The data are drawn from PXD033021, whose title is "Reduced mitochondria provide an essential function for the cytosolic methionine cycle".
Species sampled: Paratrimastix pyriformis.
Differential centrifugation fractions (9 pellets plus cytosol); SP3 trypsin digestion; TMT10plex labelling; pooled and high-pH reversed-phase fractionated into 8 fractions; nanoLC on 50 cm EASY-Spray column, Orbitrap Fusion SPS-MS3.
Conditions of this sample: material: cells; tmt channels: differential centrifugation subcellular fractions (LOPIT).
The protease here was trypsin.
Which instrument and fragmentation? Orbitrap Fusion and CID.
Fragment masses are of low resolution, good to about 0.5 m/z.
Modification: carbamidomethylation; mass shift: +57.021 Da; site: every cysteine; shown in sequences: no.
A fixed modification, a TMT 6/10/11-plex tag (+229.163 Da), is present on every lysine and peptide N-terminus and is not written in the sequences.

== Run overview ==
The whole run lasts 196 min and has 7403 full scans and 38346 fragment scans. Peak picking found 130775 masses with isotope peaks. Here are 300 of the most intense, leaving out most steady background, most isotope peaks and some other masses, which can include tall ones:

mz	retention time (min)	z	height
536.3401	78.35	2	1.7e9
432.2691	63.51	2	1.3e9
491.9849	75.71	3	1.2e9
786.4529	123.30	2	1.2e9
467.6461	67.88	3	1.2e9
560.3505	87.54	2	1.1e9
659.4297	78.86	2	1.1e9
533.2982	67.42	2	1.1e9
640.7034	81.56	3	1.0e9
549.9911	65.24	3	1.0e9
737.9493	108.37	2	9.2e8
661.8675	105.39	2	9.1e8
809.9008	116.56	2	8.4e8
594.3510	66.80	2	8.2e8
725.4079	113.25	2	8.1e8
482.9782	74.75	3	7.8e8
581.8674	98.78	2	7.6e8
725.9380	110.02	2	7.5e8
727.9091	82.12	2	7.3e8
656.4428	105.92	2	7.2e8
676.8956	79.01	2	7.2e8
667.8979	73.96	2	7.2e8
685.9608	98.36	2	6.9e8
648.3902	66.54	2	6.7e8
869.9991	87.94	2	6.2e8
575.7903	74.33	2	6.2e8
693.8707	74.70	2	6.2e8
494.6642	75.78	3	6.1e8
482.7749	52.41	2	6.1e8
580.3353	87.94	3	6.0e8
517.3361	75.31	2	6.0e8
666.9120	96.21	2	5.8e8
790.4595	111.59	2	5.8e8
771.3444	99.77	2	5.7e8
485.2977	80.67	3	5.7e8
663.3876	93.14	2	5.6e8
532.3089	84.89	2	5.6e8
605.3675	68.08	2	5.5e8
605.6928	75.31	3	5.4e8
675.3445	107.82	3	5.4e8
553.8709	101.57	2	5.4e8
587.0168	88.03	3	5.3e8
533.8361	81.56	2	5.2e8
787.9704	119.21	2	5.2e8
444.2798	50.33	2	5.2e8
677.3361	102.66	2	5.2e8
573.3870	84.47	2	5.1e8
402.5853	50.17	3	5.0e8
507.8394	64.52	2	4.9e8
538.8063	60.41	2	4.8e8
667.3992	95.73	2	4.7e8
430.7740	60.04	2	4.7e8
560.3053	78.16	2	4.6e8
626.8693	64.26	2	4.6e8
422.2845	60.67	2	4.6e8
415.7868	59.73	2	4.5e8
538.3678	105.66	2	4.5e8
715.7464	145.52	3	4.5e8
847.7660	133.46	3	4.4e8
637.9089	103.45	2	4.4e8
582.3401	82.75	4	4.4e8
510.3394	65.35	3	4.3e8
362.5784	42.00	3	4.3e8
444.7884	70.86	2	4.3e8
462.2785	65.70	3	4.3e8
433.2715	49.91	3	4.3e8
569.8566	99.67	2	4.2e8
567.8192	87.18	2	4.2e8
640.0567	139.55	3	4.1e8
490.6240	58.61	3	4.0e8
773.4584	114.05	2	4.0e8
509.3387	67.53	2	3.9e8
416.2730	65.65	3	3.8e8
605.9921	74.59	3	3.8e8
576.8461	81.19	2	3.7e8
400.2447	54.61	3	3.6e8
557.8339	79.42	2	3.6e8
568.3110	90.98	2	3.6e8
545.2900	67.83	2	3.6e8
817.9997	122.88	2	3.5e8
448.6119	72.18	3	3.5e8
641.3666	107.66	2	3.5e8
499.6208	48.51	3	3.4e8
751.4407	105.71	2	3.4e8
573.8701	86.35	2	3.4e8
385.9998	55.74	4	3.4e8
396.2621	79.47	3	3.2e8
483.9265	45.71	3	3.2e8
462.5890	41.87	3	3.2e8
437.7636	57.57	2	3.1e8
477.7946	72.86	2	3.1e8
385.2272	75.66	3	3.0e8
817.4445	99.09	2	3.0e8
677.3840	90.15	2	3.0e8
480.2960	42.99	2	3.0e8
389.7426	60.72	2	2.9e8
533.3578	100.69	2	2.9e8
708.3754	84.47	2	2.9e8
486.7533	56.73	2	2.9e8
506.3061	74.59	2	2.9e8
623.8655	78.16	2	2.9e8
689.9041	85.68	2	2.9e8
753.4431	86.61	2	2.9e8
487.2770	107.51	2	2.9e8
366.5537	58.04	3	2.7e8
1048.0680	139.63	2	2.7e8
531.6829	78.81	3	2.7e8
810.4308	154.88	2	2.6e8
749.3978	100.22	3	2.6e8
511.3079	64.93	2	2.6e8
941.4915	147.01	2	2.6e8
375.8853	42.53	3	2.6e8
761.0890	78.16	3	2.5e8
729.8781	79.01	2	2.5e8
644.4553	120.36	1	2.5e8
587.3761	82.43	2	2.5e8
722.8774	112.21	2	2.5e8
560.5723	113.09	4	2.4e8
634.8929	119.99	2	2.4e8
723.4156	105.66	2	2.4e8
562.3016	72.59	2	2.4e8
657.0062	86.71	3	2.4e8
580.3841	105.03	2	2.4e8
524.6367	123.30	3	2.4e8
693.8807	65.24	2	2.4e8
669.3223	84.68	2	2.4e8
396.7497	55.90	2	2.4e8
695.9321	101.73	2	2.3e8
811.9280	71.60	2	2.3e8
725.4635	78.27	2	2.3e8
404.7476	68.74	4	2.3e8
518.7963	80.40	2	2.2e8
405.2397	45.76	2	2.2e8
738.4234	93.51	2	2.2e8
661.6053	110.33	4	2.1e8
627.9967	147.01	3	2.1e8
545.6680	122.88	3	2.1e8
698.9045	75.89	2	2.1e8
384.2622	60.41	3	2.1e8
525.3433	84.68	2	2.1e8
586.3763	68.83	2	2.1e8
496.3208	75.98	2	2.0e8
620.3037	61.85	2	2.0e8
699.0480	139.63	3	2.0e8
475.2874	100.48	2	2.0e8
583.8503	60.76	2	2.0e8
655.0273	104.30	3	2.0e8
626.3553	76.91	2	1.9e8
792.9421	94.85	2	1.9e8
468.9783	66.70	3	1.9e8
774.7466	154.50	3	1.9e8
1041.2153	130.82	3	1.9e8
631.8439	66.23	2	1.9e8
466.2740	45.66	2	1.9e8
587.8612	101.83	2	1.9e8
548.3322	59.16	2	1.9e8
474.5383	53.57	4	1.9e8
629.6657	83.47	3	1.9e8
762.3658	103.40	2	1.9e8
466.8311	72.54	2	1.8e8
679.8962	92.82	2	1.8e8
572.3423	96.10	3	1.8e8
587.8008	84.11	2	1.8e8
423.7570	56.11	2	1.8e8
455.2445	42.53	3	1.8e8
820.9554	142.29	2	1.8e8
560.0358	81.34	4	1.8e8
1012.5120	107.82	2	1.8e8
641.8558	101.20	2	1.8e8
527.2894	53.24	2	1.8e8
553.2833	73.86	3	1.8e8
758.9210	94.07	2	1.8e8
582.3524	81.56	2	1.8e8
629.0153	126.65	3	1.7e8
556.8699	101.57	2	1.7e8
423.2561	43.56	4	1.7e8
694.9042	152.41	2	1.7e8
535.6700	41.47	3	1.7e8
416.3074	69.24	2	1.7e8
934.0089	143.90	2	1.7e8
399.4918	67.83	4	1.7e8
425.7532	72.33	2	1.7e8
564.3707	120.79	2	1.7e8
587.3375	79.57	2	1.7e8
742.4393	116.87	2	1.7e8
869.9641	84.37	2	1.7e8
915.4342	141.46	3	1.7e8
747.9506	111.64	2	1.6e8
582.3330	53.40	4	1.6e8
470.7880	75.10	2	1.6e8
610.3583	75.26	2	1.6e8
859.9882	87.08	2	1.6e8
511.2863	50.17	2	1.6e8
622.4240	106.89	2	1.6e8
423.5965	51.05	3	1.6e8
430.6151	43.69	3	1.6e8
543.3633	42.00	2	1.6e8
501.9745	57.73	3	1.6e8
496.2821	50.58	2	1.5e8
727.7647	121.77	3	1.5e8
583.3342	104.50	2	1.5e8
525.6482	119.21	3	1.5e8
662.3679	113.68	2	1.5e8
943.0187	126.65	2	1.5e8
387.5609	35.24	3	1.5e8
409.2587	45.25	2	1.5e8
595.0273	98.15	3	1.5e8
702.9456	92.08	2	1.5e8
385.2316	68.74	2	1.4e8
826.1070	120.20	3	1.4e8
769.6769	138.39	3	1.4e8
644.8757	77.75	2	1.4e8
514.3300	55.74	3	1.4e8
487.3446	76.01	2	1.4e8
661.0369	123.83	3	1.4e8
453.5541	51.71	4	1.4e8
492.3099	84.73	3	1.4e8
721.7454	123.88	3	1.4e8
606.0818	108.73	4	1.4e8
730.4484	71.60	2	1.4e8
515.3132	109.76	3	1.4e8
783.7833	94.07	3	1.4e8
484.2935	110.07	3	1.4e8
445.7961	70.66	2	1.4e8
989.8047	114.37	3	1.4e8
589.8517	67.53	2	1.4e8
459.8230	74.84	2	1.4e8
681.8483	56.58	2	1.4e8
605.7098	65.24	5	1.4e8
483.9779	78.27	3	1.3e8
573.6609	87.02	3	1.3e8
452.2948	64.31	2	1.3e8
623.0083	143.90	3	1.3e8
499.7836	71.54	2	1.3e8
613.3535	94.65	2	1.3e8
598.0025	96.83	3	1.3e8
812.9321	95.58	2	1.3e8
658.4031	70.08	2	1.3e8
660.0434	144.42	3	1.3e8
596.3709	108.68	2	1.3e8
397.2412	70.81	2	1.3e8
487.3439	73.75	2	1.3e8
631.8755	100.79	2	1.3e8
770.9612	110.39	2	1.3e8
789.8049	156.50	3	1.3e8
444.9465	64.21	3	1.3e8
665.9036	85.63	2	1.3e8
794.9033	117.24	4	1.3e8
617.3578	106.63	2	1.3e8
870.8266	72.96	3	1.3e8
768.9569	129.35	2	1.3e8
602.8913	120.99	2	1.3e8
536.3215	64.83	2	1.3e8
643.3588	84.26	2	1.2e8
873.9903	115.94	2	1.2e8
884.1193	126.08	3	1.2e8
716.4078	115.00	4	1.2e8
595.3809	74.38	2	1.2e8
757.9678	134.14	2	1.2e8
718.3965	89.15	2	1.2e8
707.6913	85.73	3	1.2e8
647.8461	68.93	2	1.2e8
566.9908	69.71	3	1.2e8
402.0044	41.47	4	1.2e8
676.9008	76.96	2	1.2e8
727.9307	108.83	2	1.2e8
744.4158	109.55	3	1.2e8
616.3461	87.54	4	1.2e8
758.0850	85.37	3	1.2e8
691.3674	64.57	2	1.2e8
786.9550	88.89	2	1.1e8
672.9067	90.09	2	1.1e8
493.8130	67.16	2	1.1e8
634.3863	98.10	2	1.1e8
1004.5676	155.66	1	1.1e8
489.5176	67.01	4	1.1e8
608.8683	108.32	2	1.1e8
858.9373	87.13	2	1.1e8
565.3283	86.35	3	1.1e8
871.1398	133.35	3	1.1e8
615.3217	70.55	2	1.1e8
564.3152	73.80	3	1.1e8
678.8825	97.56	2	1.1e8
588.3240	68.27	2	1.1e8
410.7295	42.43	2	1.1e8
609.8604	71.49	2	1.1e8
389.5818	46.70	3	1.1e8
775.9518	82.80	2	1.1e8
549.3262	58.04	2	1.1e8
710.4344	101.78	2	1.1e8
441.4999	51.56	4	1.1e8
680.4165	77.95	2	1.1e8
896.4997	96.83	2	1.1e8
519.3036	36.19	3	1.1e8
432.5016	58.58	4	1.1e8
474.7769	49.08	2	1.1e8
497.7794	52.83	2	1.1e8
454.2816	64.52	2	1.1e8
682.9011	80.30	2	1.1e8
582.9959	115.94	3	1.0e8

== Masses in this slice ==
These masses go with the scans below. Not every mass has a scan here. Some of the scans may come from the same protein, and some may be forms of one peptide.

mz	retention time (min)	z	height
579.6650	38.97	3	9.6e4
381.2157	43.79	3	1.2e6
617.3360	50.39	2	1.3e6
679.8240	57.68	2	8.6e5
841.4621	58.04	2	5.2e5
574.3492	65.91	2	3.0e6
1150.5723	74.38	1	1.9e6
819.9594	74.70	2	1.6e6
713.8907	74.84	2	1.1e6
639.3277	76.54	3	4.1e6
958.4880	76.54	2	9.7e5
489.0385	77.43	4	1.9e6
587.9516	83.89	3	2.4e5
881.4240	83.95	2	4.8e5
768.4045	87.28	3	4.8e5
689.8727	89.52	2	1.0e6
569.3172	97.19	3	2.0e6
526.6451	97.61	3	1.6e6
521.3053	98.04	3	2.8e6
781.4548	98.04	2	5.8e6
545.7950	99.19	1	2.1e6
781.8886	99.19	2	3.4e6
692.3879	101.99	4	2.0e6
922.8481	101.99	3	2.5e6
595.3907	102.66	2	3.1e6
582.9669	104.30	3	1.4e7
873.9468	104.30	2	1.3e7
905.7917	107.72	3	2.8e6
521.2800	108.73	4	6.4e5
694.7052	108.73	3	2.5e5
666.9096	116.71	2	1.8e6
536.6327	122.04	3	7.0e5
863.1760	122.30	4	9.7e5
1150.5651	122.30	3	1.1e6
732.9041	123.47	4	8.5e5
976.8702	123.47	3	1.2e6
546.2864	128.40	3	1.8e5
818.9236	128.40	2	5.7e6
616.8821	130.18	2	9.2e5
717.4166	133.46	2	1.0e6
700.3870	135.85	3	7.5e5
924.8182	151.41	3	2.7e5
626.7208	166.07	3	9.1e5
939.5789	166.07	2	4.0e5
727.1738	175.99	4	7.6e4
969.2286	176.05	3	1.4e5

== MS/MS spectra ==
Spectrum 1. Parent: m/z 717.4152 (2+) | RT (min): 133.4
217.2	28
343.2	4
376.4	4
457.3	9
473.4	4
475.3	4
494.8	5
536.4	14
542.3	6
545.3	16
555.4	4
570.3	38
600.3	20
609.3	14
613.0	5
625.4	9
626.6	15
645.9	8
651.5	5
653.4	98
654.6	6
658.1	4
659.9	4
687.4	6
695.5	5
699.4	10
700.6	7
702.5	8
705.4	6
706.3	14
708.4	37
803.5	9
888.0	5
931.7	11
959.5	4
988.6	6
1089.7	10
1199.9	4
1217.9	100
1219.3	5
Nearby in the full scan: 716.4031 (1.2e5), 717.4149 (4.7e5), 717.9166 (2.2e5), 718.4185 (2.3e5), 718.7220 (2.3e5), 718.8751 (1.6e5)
Match: LVIFTQGTQPT
Confidence: 99%
Marked peaks: y2 217.2 | b1 343.2 | b3 555.4 | b4 702.5 | parent-H2O++ 708.4 | b5 803.5 | b6 931.7 | b7 988.6 | b8 1089.7 | b9-H2O 1199.9 | b9 1217.9

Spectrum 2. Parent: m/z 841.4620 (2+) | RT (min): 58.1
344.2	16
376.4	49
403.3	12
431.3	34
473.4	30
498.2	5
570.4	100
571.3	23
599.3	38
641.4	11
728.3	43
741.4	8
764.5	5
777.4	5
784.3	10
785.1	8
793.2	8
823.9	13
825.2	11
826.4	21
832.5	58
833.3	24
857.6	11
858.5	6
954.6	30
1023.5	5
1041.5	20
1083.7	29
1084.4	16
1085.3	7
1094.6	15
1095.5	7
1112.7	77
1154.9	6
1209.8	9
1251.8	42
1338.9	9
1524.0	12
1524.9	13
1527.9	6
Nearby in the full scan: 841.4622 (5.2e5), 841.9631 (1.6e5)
Match: NSPAPEESAPPK
Confidence: 99%
Marked peaks: b1 344.2 | y1 376.4 | a2 403.3 | b2 431.3 | y2 473.4 | y3 570.4 | y3 M+1 571.3 | b4 599.3 | y4 641.4 | y5 728.3 | parent-H2O++ 832.5 | y6 857.6 | y6 M+1 858.5 | b7 954.6 | b8-H2O 1023.5 | b8 1041.5 | y8 1083.7 | b9-H2O 1094.6 | b9 1112.7 | y9 1154.9 | b10 1209.8 | y10 1251.8 | y11 1338.9

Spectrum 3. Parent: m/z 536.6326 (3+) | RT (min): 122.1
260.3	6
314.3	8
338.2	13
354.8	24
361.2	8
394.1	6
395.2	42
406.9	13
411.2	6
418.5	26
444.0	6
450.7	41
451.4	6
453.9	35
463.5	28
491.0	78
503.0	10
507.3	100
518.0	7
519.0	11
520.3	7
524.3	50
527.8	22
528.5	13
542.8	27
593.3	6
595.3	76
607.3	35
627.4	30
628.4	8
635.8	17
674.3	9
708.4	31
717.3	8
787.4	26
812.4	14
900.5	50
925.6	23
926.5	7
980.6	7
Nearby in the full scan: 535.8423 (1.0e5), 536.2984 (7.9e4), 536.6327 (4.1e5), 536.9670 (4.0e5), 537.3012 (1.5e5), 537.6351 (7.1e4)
Match: IESDLLLAEGYR
Confidence: 99%
Marked peaks: y2 338.2 | y6++ 354.8 | y3 395.2 | y7++ 411.2 | b6++ 450.7 | b7++ 507.3 | y4 524.3 | b8++ 542.8 | y5 595.3 | b9++ 607.3 | b10++ 635.8 | b4 674.3 | y6 708.4 | b11++ 717.3 | b5 787.4 | b6 900.5

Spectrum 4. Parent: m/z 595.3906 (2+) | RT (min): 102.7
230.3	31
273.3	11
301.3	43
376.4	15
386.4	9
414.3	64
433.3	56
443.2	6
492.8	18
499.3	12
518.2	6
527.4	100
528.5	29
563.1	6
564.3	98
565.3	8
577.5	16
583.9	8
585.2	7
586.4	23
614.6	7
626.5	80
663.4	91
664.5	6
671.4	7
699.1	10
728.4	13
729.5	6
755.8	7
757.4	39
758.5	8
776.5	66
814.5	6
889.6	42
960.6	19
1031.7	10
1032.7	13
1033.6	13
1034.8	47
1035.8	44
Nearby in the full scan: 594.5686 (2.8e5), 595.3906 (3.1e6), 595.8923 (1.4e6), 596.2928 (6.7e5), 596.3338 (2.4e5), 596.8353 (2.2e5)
Match: ALLVMGK
Confidence: 99%
Marked peaks: a1 273.3 | b1 301.3 | y1 376.4 | a2 386.4 | b2 414.3 | y2 433.3 | a3 499.3 | b3 527.4 | b3 M+1 528.5 | y3 564.3 | y3 M+1 565.3 | parent-H2O++ 586.4 | b4 626.5 | y4 663.4 | y4 M+1 664.5 | b5 757.4 | b5 M+1 758.5 | y5 776.5 | b6 814.5 | y6 889.6

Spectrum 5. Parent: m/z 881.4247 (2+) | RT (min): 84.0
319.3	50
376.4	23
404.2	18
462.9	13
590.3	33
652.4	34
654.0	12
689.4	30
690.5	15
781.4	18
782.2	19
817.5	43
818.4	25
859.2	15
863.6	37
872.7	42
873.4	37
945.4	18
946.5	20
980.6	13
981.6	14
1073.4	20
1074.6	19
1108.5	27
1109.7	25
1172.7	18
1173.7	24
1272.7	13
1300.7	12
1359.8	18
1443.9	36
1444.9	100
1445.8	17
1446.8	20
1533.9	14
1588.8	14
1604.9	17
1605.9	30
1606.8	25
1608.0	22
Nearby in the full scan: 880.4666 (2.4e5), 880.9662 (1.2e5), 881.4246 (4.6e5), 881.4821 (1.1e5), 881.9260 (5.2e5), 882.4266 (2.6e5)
Match: SSWVQYQYGDGSR
Confidence: 99%
Marked peaks: y3 319.3 | a2 376.4 | b2 404.2 | b3 590.3 | b4 689.4 | b4 M+1 690.5 | y7 782.2 | b5 817.5 | b5 M+1 818.4 | parent-H2O++ 872.7 | y8 945.4 | b6 980.6 | y9 1073.4 | b7 1108.5 | y10 1172.7 | a9 1300.7 | b10 1443.9

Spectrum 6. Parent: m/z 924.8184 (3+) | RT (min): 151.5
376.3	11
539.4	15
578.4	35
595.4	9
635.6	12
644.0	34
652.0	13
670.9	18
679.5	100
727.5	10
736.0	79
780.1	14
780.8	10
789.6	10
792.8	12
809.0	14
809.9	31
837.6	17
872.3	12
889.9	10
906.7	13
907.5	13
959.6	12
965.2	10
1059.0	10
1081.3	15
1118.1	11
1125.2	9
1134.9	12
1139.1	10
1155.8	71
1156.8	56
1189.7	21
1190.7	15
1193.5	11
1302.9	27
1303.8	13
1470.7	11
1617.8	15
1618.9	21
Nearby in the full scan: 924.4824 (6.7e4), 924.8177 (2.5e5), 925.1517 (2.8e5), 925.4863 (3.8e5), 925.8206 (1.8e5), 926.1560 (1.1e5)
Match: EM(+15.99)PPFLDNPALFPVYQEYK
Confidence: 90%
Marked peaks: y1 376.3 | y2 539.4 | y7++ 578.4 | b8++ 595.4 | b9++ 644.0 | y8++ 652.0 | b10++ 679.5 | b11++ 736.0 | y11++ 792.8 | y5 959.6 | y17-H2O++ 1125.2 | y7 1155.8 | y7 M+1 1156.8 | b8 1189.7 | b8 M+1 1190.7 | y8 1302.9 | y8 M+1 1303.8 | b11 1470.7 | b12 1617.8

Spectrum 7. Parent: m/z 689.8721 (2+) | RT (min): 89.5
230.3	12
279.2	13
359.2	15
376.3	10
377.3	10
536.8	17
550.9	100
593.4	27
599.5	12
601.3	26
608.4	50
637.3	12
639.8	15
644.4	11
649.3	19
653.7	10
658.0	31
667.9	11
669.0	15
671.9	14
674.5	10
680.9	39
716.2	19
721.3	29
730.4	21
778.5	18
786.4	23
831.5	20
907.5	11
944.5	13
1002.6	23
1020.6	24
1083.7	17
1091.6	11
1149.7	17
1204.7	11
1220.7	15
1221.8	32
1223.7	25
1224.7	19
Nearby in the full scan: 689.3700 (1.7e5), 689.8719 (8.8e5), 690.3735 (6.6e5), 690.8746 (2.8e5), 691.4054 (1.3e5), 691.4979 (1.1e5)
Match: FSEQPCILR
Confidence: 85%
Marked peaks: b1 377.3 | b3 593.4 | parent-H2O++ 680.9 | b4 721.3 | y6 786.4 | y8 1002.6 | b7 1091.6 | b8 1204.7

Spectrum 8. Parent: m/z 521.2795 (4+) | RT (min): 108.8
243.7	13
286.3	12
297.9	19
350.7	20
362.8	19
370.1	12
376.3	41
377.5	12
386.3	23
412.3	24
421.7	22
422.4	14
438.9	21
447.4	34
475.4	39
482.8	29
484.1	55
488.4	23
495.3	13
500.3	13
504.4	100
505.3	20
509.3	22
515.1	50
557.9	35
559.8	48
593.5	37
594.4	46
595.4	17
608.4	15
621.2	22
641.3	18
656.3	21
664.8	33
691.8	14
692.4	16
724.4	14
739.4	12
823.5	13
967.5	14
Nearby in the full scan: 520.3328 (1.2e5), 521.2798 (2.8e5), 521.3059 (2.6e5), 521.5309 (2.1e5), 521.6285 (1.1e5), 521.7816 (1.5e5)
Match: FHGEAAFEPLIHSLER
Confidence: 99%
Marked peaks: b3++ or y2-H2O 286.3 | b4++ 350.7 | b5++ 386.3 | b6++ 421.7 | y8++ 482.8 | b7++ 495.3 | y4 504.4 | y4 M+1 505.3 | b8++ 559.8 | b9++ 608.4 | y10++ 621.2 | y5 641.3 | y11++ or b10-H2O++ 656.3 | b10++ 664.8 | y12++ 691.8

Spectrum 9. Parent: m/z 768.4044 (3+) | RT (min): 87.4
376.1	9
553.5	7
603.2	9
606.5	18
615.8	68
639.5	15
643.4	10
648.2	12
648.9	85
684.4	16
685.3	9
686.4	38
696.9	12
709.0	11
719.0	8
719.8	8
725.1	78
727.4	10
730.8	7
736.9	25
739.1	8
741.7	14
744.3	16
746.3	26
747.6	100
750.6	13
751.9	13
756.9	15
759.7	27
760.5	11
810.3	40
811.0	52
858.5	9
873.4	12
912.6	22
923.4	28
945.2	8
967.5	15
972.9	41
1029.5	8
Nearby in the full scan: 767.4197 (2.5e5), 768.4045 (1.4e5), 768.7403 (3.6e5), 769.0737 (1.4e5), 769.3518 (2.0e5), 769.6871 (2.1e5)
Match: no reliable match

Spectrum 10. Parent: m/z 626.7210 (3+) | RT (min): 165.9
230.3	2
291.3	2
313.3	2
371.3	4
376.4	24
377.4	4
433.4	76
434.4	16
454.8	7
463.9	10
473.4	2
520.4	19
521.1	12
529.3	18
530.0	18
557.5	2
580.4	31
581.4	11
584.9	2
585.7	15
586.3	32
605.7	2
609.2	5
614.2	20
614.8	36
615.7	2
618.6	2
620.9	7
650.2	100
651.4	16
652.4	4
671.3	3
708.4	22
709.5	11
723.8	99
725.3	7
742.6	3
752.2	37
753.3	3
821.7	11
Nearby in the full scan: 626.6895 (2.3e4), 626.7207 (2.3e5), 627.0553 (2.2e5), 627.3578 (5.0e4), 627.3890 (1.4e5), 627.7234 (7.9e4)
Match: VAATVATTILGAFGK
Confidence: 99%
Marked peaks: y1 376.4 | y1 M+1 377.4 | y2 433.4 | y2 M+1 434.4 | b8-H2O++ 463.9 | b9-H2O++ 520.4 | b9++ 529.3 | y3 580.4 | y3 M+1 581.4 | b10++ 586.3 | b11++ 614.8 | parent-H2O+++ 620.9 | b12++ 650.2 | b5 671.3 | y5 708.4 | y5 M+1 709.5 | b13++ 723.8 | b6 742.6 | b14++ 752.2 | y6 821.7

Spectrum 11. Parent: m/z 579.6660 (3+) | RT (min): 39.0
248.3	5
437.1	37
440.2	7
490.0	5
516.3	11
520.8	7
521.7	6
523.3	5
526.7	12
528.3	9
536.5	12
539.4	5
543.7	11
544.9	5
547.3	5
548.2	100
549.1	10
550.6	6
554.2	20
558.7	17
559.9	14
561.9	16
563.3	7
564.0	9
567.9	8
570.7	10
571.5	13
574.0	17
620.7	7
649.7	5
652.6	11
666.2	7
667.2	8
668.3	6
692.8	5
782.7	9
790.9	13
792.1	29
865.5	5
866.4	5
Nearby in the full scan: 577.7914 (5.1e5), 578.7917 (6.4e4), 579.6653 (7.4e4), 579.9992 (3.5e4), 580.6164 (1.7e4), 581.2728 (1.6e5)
Match: no peptide assigned

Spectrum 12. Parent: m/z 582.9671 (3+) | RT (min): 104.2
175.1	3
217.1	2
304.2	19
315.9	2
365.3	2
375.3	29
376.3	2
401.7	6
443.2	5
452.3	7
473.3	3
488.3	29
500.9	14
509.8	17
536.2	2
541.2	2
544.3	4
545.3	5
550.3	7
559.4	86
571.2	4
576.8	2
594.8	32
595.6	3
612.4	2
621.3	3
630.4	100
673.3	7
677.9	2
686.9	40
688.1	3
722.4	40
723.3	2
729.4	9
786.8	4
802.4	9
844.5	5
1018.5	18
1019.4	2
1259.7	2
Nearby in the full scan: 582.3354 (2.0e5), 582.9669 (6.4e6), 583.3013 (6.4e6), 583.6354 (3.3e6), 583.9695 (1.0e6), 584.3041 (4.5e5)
Match: AGWEETDVAAIAER
Confidence: 99%
Marked peaks: y1 175.1 | y2 304.2 | y6++ 315.9 | y7++ 365.3 | y3 375.3 | y3 M+1 376.3 | b5++ 401.7 | b6++ 452.3 | y9++ 473.3 | y4 488.3 | b7-H2O++ 500.9 | b7++ 509.8 | b3 544.3 | b8-H2O++ 550.3 | y5 559.4 | b9++ 594.8 | y6-H2O 612.4 | b10-H2O++ 621.3 | y6 630.4 | b4 673.3 | b11-H2O++ 677.9 | b11++ 686.9 | b12++ 722.4 | y7 729.4 | b13++ 786.8 | b5 802.4 | y8 844.5 | b7 1018.5 | b7 M+1 1019.4 | b10 1259.7

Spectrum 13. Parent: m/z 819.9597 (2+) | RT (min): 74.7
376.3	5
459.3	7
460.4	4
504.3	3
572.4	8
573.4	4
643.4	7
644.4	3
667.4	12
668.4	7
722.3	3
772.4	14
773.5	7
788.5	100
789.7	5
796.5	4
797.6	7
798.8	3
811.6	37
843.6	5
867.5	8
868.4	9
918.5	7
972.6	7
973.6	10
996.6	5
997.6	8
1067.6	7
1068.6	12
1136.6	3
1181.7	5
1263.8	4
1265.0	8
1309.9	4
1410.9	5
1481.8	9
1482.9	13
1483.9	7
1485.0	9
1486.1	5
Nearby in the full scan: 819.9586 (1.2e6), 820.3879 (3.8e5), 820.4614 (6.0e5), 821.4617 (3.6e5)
Match: TQLAEAEYQK
Confidence: 99%
Marked peaks: y1 376.3 | b2 459.3 | y2 504.3 | b3 572.4 | b4 643.4 | b4 M+1 644.4 | y3 667.4 | y3 M+1 668.4 | b5 772.4 | b5 M+1 773.5 | y4 796.5 | b6 843.6 | y5 867.5 | b7 972.6 | y6 996.6 | y7 1067.6 | b9 1263.8

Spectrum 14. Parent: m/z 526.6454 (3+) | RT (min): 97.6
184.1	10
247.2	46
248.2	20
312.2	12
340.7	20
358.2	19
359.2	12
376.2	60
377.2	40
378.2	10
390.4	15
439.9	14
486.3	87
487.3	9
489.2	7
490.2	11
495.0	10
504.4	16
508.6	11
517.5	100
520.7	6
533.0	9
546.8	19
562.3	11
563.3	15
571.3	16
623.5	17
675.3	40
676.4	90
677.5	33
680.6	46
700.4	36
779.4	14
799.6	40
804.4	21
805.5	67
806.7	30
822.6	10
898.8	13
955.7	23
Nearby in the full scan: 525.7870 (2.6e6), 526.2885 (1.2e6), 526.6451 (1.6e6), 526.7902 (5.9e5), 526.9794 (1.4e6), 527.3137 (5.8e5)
Match: LLDEVVGHPITR
Confidence: 99%
Marked peaks: y5++ 312.2 | y6++ 340.7 | y7++ 390.4 | y8++ 439.9 | y4 486.3 | y4 M+1 487.3 | y9++ 504.4 | parent-H2O+++ 520.7 | b8++ 546.8 | y10++ 562.3 | b3 571.3 | y5 623.5 | y6 680.6 | b4 700.4 | y7 779.4 | b5 799.6 | b6 898.8 | b7 955.7

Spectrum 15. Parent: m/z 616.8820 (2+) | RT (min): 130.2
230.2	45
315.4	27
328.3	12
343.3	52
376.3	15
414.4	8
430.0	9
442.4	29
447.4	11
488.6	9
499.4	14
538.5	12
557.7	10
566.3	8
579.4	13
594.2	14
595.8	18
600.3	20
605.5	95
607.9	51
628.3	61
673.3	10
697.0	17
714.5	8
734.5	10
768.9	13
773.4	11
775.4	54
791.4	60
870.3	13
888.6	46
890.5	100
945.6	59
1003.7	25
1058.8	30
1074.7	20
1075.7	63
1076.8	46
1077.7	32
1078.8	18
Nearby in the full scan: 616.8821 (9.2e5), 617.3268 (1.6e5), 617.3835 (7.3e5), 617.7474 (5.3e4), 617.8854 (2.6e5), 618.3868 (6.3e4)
Match: LVGEFLGLR
Confidence: 99%
Marked peaks: a1 315.4 | y3-NH3 328.3 | b1 343.3 | a2 414.4 | b2 442.4 | b3 499.4 | y5 605.5 | parent-H2O++ 607.9 | b4 628.3 | y6 734.5 | y7-H2O 773.4 | b5 775.4 | y7 791.4 | b6 888.6 | y8 890.5 | b7 945.6 | b8 1058.8

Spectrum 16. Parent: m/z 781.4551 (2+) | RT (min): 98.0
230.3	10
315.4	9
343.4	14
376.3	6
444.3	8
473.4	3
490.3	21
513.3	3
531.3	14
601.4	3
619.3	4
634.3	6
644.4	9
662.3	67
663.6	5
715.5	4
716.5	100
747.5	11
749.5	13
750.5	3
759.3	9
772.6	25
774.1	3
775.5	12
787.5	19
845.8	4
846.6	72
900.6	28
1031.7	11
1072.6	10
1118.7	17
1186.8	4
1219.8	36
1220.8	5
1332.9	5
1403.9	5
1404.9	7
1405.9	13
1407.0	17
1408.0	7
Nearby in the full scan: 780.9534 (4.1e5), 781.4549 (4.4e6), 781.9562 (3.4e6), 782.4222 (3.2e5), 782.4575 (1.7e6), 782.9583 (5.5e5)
Match: ITSMIAPENK
Confidence: 99%
Marked peaks: a1 315.4 | b1 343.4 | y1 376.3 | b2 444.3 | y2-NH3 473.4 | y2 490.3 | b3-H2O 513.3 | b3 531.3 | y3 619.3 | a4 634.3 | b4-H2O 644.4 | b4 662.3 | y4 716.5 | a5 747.5 | parent-H2O++ 772.6 | b5 775.5 | y5 787.5 | b6 846.6 | y6 900.6 | y7 1031.7 | b8 1072.6 | y8 1118.7 | b9 1186.8 | y9 1219.8 | y9 M+1 1220.8

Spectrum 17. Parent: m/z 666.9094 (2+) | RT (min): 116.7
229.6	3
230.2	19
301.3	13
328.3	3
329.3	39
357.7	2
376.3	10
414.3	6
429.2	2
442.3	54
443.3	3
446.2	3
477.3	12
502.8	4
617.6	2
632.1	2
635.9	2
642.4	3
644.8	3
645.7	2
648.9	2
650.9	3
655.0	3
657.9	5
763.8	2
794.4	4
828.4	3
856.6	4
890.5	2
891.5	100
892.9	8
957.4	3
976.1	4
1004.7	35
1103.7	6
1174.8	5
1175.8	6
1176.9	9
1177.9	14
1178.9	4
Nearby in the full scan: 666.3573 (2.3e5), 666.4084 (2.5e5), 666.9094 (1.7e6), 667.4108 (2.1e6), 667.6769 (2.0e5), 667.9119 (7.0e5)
Match: VLPMWTK
Confidence: 75%
Marked peaks: a1 301.3 | b1 329.3 | y1 376.3 | a2 414.3 | b2 442.3 | b2 M+1 443.3 | y5++ 446.2 | y2 477.3 | y6++ 502.8 | a4 642.4 | y4 794.4 | b5 856.6 | y5 891.5 | b6 957.4 | y6 1004.7

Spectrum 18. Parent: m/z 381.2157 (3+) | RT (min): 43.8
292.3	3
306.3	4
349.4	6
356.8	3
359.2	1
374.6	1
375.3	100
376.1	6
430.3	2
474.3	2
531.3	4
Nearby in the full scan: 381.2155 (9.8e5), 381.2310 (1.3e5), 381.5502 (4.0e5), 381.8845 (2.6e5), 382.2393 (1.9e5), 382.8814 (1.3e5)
Match: FPHTASPR
Confidence: 99%
Marked peaks: b3++ 306.3 | a1 349.4 | b4++ 356.8 | y3 359.2 | parent-H2O+++ 375.3 | y4 430.3 | b2 474.3 | y5 531.3

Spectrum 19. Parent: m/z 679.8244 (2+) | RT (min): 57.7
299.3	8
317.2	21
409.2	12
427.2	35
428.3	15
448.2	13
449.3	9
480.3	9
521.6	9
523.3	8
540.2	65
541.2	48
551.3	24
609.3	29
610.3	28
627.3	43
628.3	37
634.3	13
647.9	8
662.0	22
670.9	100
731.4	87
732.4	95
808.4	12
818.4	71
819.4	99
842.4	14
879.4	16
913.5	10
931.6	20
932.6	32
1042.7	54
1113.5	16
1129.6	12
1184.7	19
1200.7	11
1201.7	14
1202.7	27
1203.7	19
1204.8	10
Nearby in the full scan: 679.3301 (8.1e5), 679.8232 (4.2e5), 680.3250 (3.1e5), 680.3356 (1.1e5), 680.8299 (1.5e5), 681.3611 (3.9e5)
Match: SYAMCAEAAR
Confidence: 99%
Marked peaks: y3-H2O 299.3 | y3 or b1 317.2 | b2 480.3 | a3 523.3 | b3 551.3 | parent-H2O++ 670.9 | y7 808.4 | b5 842.4 | y8 879.4 | b6 913.5 | y9 1042.7 | b8 1113.5 | b9 1184.7

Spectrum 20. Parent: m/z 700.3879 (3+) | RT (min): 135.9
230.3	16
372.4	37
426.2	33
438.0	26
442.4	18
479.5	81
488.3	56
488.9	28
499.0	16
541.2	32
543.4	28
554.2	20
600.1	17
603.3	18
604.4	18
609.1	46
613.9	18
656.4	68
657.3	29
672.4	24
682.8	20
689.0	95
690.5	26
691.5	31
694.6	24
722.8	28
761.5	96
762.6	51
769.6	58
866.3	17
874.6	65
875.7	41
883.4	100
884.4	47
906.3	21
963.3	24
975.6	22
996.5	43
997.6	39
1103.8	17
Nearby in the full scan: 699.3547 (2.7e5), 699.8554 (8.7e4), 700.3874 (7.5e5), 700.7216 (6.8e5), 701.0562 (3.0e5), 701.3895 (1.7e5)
Match: IFISALTQLNLDDHNR
Confidence: 99%
Marked peaks: y3 426.2 | b6++ 438.0 | y7++ 442.4 | y8++ 499.0 | y4 541.2 | b8-H2O++ 543.4 | b9-H2O++ 600.1 | b3 603.3 | b9++ 609.1 | y5 656.4 | y5 M+1 657.3 | b4-H2O 672.4 | b4 690.5 | parent-H2O+++ 694.6 | b11++ 722.8 | b5 761.5 | b5 M+1 762.6 | y7-NH3 866.3 | b6 874.6 | b6 M+1 875.7 | y7 883.4 | y7 M+1 884.4 | b14++ 906.3 | b15++ 963.3 | b7 975.6 | y8 996.5 | b8 1103.8

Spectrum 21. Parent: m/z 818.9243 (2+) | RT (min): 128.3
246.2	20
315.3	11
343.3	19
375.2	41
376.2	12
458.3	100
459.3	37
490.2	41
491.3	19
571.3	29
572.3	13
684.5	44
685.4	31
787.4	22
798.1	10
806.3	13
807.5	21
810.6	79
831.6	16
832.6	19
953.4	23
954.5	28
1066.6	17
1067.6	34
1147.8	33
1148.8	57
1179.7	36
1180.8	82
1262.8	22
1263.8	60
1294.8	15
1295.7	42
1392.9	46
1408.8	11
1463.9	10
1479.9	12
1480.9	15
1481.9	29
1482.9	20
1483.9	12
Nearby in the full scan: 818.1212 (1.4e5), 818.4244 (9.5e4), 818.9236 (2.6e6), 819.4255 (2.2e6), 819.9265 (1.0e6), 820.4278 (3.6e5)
Match: IDILFSNDDEAR
Confidence: 99%
Marked peaks: y2 246.2 | a1 315.3 | b1 343.3 | y3 375.2 | y3 M+1 376.2 | b2 458.3 | b2 M+1 459.3 | y4 490.2 | b3 571.3 | b3 M+1 572.3 | b4 684.5 | y7 806.3 | b5 831.6 | y8 953.4 | y9 1066.6 | b8 1147.8 | y10 1179.7 | b9 1262.8 | y11 1294.8

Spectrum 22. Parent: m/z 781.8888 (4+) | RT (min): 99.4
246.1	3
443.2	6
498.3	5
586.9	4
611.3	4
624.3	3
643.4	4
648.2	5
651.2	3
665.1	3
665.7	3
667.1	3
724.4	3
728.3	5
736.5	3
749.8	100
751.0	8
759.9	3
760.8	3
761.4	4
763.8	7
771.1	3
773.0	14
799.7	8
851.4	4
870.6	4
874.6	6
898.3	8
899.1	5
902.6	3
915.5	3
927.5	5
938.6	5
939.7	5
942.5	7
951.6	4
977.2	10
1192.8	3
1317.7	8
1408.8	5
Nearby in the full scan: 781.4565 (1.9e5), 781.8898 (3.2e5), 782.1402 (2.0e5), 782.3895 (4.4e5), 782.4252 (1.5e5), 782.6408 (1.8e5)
Match: AGVEVNYMVHPTAPTGVCAACVLGHER
Confidence: 90%
Marked peaks: y4 498.3 | y10++ 586.9 | y5 611.3 | y12++ 665.1 | y7 870.6 | b16++ 927.5 | b17++ 977.2 | b9 1192.8 | b11-H2O 1408.8

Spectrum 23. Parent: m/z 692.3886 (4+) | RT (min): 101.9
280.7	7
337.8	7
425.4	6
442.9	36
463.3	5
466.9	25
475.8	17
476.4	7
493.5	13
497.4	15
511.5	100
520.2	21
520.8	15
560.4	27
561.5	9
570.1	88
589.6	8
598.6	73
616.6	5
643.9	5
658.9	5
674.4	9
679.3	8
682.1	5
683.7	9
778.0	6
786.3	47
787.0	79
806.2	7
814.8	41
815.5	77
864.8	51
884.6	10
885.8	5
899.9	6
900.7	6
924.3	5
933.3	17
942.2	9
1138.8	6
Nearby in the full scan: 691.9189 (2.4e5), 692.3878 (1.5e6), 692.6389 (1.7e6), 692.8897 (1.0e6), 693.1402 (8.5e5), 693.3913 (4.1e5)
Match: APVPATTTAVGPASTETTPINPSK
Confidence: 99%
Marked peaks: y3++ 280.7 | y4++ 337.8 | y6++ 442.9 | y2 463.3 | y7++ 493.5 | b3 497.4 | y3 560.4 | y3 M+1 561.5 | b11++ 598.6 | y10++ 658.9 | y4 674.4 | y13++ 786.3 | y14-H2O++ 806.2 | y14++ 814.8 | y15++ 864.8 | y6 884.6 | y6 M+1 885.8 | y16++ 899.9 | b18++ 942.2 | b10 1138.8

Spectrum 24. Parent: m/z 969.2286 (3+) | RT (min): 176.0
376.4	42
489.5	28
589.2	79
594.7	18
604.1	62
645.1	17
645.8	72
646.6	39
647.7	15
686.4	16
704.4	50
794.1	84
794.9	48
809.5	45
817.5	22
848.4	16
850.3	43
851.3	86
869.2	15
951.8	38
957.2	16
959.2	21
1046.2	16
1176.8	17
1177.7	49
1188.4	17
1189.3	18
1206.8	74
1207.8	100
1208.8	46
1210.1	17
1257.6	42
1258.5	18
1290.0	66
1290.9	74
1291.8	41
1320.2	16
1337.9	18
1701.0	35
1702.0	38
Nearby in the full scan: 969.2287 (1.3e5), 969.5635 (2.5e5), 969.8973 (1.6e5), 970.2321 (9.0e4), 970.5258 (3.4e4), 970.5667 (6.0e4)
Match: VLFTSASQILPEAIPEYLGGTLK
Confidence: 99%
Marked peaks: y1 376.4 | y2 489.5 | y9++ 604.1 | y5-H2O 686.4 | y5 704.4 | b13++ 794.1 | y6 817.5 | b6 848.4 | b14++ 850.3 | b9 1176.8 | y9 1206.8

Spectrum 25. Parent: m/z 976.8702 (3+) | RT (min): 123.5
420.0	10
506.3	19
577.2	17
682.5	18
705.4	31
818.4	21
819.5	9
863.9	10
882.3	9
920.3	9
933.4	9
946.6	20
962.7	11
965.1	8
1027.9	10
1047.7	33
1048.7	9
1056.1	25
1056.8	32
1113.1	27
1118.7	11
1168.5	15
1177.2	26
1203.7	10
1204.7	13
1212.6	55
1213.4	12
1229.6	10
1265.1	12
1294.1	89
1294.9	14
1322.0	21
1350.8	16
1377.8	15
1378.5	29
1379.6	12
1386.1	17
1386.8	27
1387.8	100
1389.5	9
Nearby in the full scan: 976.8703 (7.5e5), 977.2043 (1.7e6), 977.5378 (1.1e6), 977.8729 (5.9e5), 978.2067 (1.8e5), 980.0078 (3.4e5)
Match: LYAQLGSQLSQCSQAPERPLALLR
Confidence: 99%
Marked peaks: y7++ 420.0 | b2 506.3 | b3 577.2 | y6 682.5 | b4 705.4 | b5 818.4 | b5 M+1 819.5 | y15++ 863.9 | y16++ 920.3 | b15++ 933.4 | b7 962.7 | y18++ 1027.9 | y19++ 1056.1 | y20++ 1113.1 | y10-NH3 1118.7 | b9 1203.7 | y22++ 1212.6 | b20++ 1229.6 | b21++ 1265.1 | y23++ 1294.1 | y12 1350.8 | b23++ 1377.8

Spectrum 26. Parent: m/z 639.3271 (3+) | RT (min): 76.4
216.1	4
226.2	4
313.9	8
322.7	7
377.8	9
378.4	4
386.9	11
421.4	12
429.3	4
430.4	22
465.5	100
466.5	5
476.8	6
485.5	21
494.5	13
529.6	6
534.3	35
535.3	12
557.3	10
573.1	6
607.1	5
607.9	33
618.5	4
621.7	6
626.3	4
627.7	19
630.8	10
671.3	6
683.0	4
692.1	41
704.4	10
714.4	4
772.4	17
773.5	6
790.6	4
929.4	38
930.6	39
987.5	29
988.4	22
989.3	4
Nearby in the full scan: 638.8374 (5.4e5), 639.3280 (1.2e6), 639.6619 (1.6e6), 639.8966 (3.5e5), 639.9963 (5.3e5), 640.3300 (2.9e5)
Match: AQQSQSQPQGLPMMR
Confidence: 99%
Marked peaks: b5++ 386.9 | b2 429.3 | b6++ 430.4 | y8++ 465.5 | b7-H2O++ 485.5 | b7++ 494.5 | y4 534.3 | y4 M+1 535.3 | b3 557.3 | y10++ 573.1 | y11-H2O++ 627.7 | b11-H2O++ 683.0 | b11++ 692.1 | y6 704.4 | b5 772.4 | b5 M+1 773.5 | y8 929.4 | b7 987.5 | b7 M+1 988.4

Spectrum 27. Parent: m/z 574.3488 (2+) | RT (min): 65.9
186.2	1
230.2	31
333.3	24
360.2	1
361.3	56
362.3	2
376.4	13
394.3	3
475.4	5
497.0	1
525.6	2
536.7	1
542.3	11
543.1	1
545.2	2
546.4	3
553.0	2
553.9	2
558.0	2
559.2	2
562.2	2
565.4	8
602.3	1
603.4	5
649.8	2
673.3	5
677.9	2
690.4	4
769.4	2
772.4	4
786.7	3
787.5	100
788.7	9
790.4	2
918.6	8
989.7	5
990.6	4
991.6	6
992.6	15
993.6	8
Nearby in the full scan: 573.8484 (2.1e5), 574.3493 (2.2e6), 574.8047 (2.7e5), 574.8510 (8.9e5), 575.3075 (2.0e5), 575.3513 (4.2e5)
Match: MPSGAVK
Confidence: 99%
Marked peaks: a1 333.3 | b1 361.3 | b1 M+1 362.3 | y1 376.4 | y6++ 394.3 | y2 475.4 | b3 545.2 | y3 546.4 | parent-H2O++ 565.4 | b4 602.3 | y4 603.4 | b5 673.3 | y5 690.4 | y6-H2O 769.4 | b6 772.4 | y6 787.5

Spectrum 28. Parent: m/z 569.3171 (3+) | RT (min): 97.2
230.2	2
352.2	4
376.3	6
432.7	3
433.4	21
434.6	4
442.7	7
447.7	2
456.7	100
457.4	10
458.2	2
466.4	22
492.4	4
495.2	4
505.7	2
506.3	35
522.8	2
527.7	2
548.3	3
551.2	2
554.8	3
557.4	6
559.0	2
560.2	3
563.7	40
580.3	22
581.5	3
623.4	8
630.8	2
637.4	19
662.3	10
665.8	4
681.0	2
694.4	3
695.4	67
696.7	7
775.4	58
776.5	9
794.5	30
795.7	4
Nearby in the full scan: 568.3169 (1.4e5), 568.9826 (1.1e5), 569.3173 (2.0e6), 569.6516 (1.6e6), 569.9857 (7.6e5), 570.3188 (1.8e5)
Match: EMTAIHVDFGK
Confidence: 99%
Marked peaks: y1 376.3 | y2 433.4 | y2 M+1 434.6 | b6++ 456.7 | y6++ 466.4 | b7++ 506.3 | y7++ 522.8 | y3 580.3 | y3 M+1 581.5 | b9++ 637.4 | b4 662.3 | y4 695.4 | b5 775.4 | b5 M+1 776.5 | y5 794.5 | y5 M+1 795.7

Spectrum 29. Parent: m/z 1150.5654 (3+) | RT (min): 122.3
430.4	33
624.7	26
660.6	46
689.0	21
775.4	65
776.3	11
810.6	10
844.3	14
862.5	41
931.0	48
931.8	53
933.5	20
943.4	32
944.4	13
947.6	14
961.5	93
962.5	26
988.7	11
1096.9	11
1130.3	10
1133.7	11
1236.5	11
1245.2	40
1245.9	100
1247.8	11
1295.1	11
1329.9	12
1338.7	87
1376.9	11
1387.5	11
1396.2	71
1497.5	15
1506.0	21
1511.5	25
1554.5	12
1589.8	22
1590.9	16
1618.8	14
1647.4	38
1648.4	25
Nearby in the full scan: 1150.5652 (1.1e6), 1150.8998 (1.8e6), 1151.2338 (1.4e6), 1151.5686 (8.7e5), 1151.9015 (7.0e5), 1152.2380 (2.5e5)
Match: DLSDDSVPVTSEDLEIEENWCKPGTR
Confidence: 99%
Marked peaks: y4 430.4 | y8++ 624.7 | y9++ 689.0 | b5 775.4 | b5 M+1 776.3 | b6 862.5 | y13++ or y22+++ 931.0 | y6 947.6 | b7 961.5 | b7 M+1 962.5 | y14++ 988.7 | y16++ 1096.9 | y7 1133.7 | y19++ 1245.2 | y8 1247.8 | y20++ 1295.1 | y9 1376.9 | y10 1506.0 | b13 1589.8 | b13 M+1 1590.9 | y11 1618.8

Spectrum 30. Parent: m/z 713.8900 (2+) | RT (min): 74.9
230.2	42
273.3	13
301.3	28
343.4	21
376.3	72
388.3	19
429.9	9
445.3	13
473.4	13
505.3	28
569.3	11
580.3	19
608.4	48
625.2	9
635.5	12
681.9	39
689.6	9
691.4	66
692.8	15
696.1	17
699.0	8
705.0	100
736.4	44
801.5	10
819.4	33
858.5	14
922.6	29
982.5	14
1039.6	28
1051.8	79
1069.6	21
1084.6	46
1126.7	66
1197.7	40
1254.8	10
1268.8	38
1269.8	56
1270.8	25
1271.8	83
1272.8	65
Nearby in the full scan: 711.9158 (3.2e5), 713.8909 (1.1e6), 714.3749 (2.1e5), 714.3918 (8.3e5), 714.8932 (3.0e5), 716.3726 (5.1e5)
Match: ASGYQWEK
Confidence: 99%
Marked peaks: a1 273.3 | b1 301.3 | y1 376.3 | b2 388.3 | b3 445.3 | y2 505.3 | b4 608.4 | y3 691.4 | parent-H2O++ 705.0 | b5 736.4 | y4-H2O 801.5 | y4 819.4 | b6 922.6 | y5 982.5 | y6 1039.6 | y7 1126.7

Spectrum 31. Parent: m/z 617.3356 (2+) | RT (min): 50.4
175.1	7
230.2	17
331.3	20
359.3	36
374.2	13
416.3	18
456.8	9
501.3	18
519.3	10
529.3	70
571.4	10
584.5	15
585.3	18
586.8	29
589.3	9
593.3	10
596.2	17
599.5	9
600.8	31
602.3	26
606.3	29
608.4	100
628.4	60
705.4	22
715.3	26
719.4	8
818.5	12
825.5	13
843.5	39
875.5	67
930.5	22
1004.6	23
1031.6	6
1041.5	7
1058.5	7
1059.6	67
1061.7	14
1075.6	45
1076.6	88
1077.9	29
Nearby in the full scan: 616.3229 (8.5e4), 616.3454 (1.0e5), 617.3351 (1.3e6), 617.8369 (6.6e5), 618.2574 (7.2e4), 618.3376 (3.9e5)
Match: EGLVSQSER
Confidence: 99%
Marked peaks: y1 175.1 | a1 331.3 | b1 359.3 | y3-NH3 374.2 | b2 416.3 | a3 or y4-H2O 501.3 | y4 519.3 | b3 529.3 | y5-NH3 589.3 | y5 606.3 | parent-H2O++ 608.4 | b4 628.4 | y6 705.4 | b5 715.3 | y7 818.5 | b6-H2O 825.5 | b6 843.5 | y8 875.5 | b7 930.5 | a8 1031.6 | b8-H2O 1041.5 | b8 1059.6

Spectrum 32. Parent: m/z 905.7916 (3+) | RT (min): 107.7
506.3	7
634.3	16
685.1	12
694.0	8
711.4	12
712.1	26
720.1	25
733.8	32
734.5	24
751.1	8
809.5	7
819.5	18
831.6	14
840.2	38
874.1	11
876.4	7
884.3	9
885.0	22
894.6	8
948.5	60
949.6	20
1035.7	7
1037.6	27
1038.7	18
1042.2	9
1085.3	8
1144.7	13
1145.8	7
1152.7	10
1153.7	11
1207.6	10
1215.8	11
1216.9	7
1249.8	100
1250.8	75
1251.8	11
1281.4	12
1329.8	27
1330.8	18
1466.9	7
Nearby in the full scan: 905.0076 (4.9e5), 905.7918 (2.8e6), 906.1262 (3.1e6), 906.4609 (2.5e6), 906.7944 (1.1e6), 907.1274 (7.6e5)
Match: YLQGQEPVANHPDMPYVMLQR
Confidence: 99%
Marked peaks: b2 506.3 | b3 634.3 | y11-H2O++ 685.1 | y11++ 694.0 | b11++ 733.8 | y12++ 751.1 | y6 809.5 | b5 819.5 | b13++ 840.2 | b6 948.5 | b6 M+1 949.6 | b16++ 1035.7 | y8 1037.6 | y8 M+1 1038.7 | b17++ 1085.3 | b8 1144.7 | b8 M+1 1145.8 | y9 1152.7 | b19++ 1207.6 | b9 1215.8 | b9 M+1 1216.9 | y10 1249.8 | y10 M+1 1250.8 | b10 1329.8 | b10 M+1 1330.8 | b11 1466.9

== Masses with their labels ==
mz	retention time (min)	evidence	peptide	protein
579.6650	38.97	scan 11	not assigned	-
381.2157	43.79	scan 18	FPHTASPR	Uridine kinase (A0ABQ8UFN3)
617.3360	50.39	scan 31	EGLVSQSER	D-serine dehydratase (A0ABQ8UX33)
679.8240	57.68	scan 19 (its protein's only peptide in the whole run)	SYAMCAEAAR	Tetratricopeptide repeat protein (A0ABQ8UPM0) (rests on one peptide)
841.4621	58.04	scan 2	NSPAPEESAPPK	Integral membrane protein (A0ABQ8UE34)
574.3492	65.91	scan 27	MPSGAVK	Uridine kinase (A0ABQ8UFN3)
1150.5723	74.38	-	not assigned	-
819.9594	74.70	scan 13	TQLAEAEYQK	C2 domain-containing protein (A0ABQ8UD42)
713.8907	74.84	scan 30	ASGYQWEK	TRF2/HOY1 PH-like domain-containing protein (A0ABQ8U761)
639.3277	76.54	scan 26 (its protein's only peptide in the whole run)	AQQSQSQPQGLPMMR	4Fe-4S ferredoxin (A0ABQ8UHM7) (rests on one peptide)
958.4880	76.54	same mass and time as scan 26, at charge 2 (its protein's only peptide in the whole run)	AQQSQSQPQGLPMMR	4Fe-4S ferredoxin (A0ABQ8UHM7) (rests on one peptide)
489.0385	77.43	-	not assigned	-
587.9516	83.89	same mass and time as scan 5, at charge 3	SSWVQYQYGDGSR	Coagulation factor 5/8 type protein (A0ABQ8UG62)
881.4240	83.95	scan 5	SSWVQYQYGDGSR	Coagulation factor 5/8 type protein (A0ABQ8UG62)
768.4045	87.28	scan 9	not assigned	-
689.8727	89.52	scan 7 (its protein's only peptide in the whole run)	FSEQPCILR	Ribonuclease P/MRP protein subunit POP5 (A0ABQ8U9F4) (rests on one peptide)
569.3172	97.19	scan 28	EMTAIHVDFGK	UPF0505 protein C16orf62 (A0ABQ8UAL4)
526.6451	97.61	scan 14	LLDEVVGHPITR	Integral membrane protein (A0ABQ8UE34)
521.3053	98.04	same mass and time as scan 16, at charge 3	ITSMIAPENK	Uridine kinase (A0ABQ8UFN3)
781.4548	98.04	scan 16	ITSMIAPENK	Uridine kinase (A0ABQ8UFN3)
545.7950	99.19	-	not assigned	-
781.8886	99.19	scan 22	AGVEVNYMVHPTAPTGVCAACVLGHER	Adenosine kinase (A0ABQ8UGW6)
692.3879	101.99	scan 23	APVPATTTAVGPASTETTPINPSK	Integral membrane protein (A0ABQ8UE34)
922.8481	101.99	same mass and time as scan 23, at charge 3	APVPATTTAVGPASTETTPINPSK	Integral membrane protein (A0ABQ8UE34)
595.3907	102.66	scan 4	ALLVMGK	Phosphorylated CTD-interacting factor 1 (A0ABQ8U7Q3)
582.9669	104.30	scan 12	AGWEETDVAAIAER	Adenosine kinase (A0ABQ8UGW6)
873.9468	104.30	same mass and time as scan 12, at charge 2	AGWEETDVAAIAER	Adenosine kinase (A0ABQ8UGW6)
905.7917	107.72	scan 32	YLQGQEPVANHPDMPYVMLQR	Phosphorylated CTD-interacting factor 1 (A0ABQ8U7Q3)
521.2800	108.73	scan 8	FHGEAAFEPLIHSLER	TRF2/HOY1 PH-like domain-containing protein (A0ABQ8U761)
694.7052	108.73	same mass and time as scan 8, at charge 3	FHGEAAFEPLIHSLER	TRF2/HOY1 PH-like domain-containing protein (A0ABQ8U761)
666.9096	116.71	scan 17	VLPMWTK (uncertain)	Uridine kinase (A0ABQ8UFN3), if the peptide is right
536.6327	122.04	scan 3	IESDLLLAEGYR	D-serine dehydratase (A0ABQ8UX33)
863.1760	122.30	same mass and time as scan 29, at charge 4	DLSDDSVPVTSEDLEIEENWCKPGTR	C2 domain-containing protein (A0ABQ8UD42)
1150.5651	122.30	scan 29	DLSDDSVPVTSEDLEIEENWCKPGTR	C2 domain-containing protein (A0ABQ8UD42)
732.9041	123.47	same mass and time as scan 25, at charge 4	LYAQLGSQLSQCSQAPERPLALLR	UPF0505 protein C16orf62 (A0ABQ8UAL4)
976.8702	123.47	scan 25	LYAQLGSQLSQCSQAPERPLALLR	UPF0505 protein C16orf62 (A0ABQ8UAL4)
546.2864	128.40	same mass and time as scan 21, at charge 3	IDILFSNDDEAR	Adenosine kinase (A0ABQ8UGW6)
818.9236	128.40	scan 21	IDILFSNDDEAR	Adenosine kinase (A0ABQ8UGW6)
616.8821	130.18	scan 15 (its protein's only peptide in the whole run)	LVGEFLGLR	Tetratricopeptide repeat protein 29 (A0ABQ8UUD7) (rests on one peptide)
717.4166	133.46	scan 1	LVIFTQGTQPT	Adenosine kinase (A0ABQ8UGW6)
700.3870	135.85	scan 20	IFISALTQLNLDDHNR	Uridine kinase (A0ABQ8UFN3)
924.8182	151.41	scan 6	EM(+15.99)PPFLDNPALFPVYQEYK	Uridine kinase (A0ABQ8UFN3)
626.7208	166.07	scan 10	VAATVATTILGAFGK	UPF0505 protein C16orf62 (A0ABQ8UAL4)
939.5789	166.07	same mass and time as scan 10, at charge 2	VAATVATTILGAFGK	UPF0505 protein C16orf62 (A0ABQ8UAL4)
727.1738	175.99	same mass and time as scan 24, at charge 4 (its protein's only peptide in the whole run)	VLFTSASQILPEAIPEYLGGTLK	Phosphatidylinositol transfer protein CSR1 (A0ABQ8UHP4) (rests on one peptide)
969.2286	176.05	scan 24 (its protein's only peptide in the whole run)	VLFTSASQILPEAIPEYLGGTLK	Phosphatidylinositol transfer protein CSR1 (A0ABQ8UHP4) (rests on one peptide)

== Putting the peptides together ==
- Scans 1, 12, 21 and 22: 4 peptides of Adenosine kinase (PAPYR_5694, A0ABQ8UGW6). These scans cover residues 106-132, 221-232, 238-251 and 265-275 of its 344 residues.
- Scans 2, 14 and 23: 3 peptides of Integral membrane protein (PAPYR_7005, A0ABQ8UE34). These scans cover residues 61-72, 223-234 and 383-406 of its 438 residues.
- Scans 3 and 31: 2 peptides of D-serine dehydratase (PAPYR_1304, A0ABQ8UX33). These scans cover residues 31-42 and 100-108 of its 452 residues.
- Scans 4 and 32: 2 peptides of Phosphorylated CTD-interacting factor 1 (PAPYR_10961, A0ABQ8U7Q3). These scans cover residues 273-293 and 678-684 of its 866 residues.
- Scans 6, 16, 18, 20 and 27: 5 peptides of Uridine kinase (PAPYR_9417, A0ABQ8UFN3). These scans cover residues 33-39, 239-265, 434-443 and 446-461 of its 615 residues. Scan 17 may belong here too.
- Scans 8 and 30: 2 peptides of TRF2/HOY1 PH-like domain-containing protein (PAPYR_10708, A0ABQ8U761). These scans cover residues 151-158 and 902-917 of its 1423 residues.
- Scans 10, 25 and 28: 3 peptides of UPF0505 protein C16orf62 (PAPYR_9680, A0ABQ8UAL4). These scans cover residues 322-332, 441-464 and 620-634 of its 1117 residues.
- Scans 13 and 29: 2 peptides of C2 domain-containing protein (PAPYR_7348, A0ABQ8UD42). These scans cover residues 215-224 and 508-533 of its 815 residues.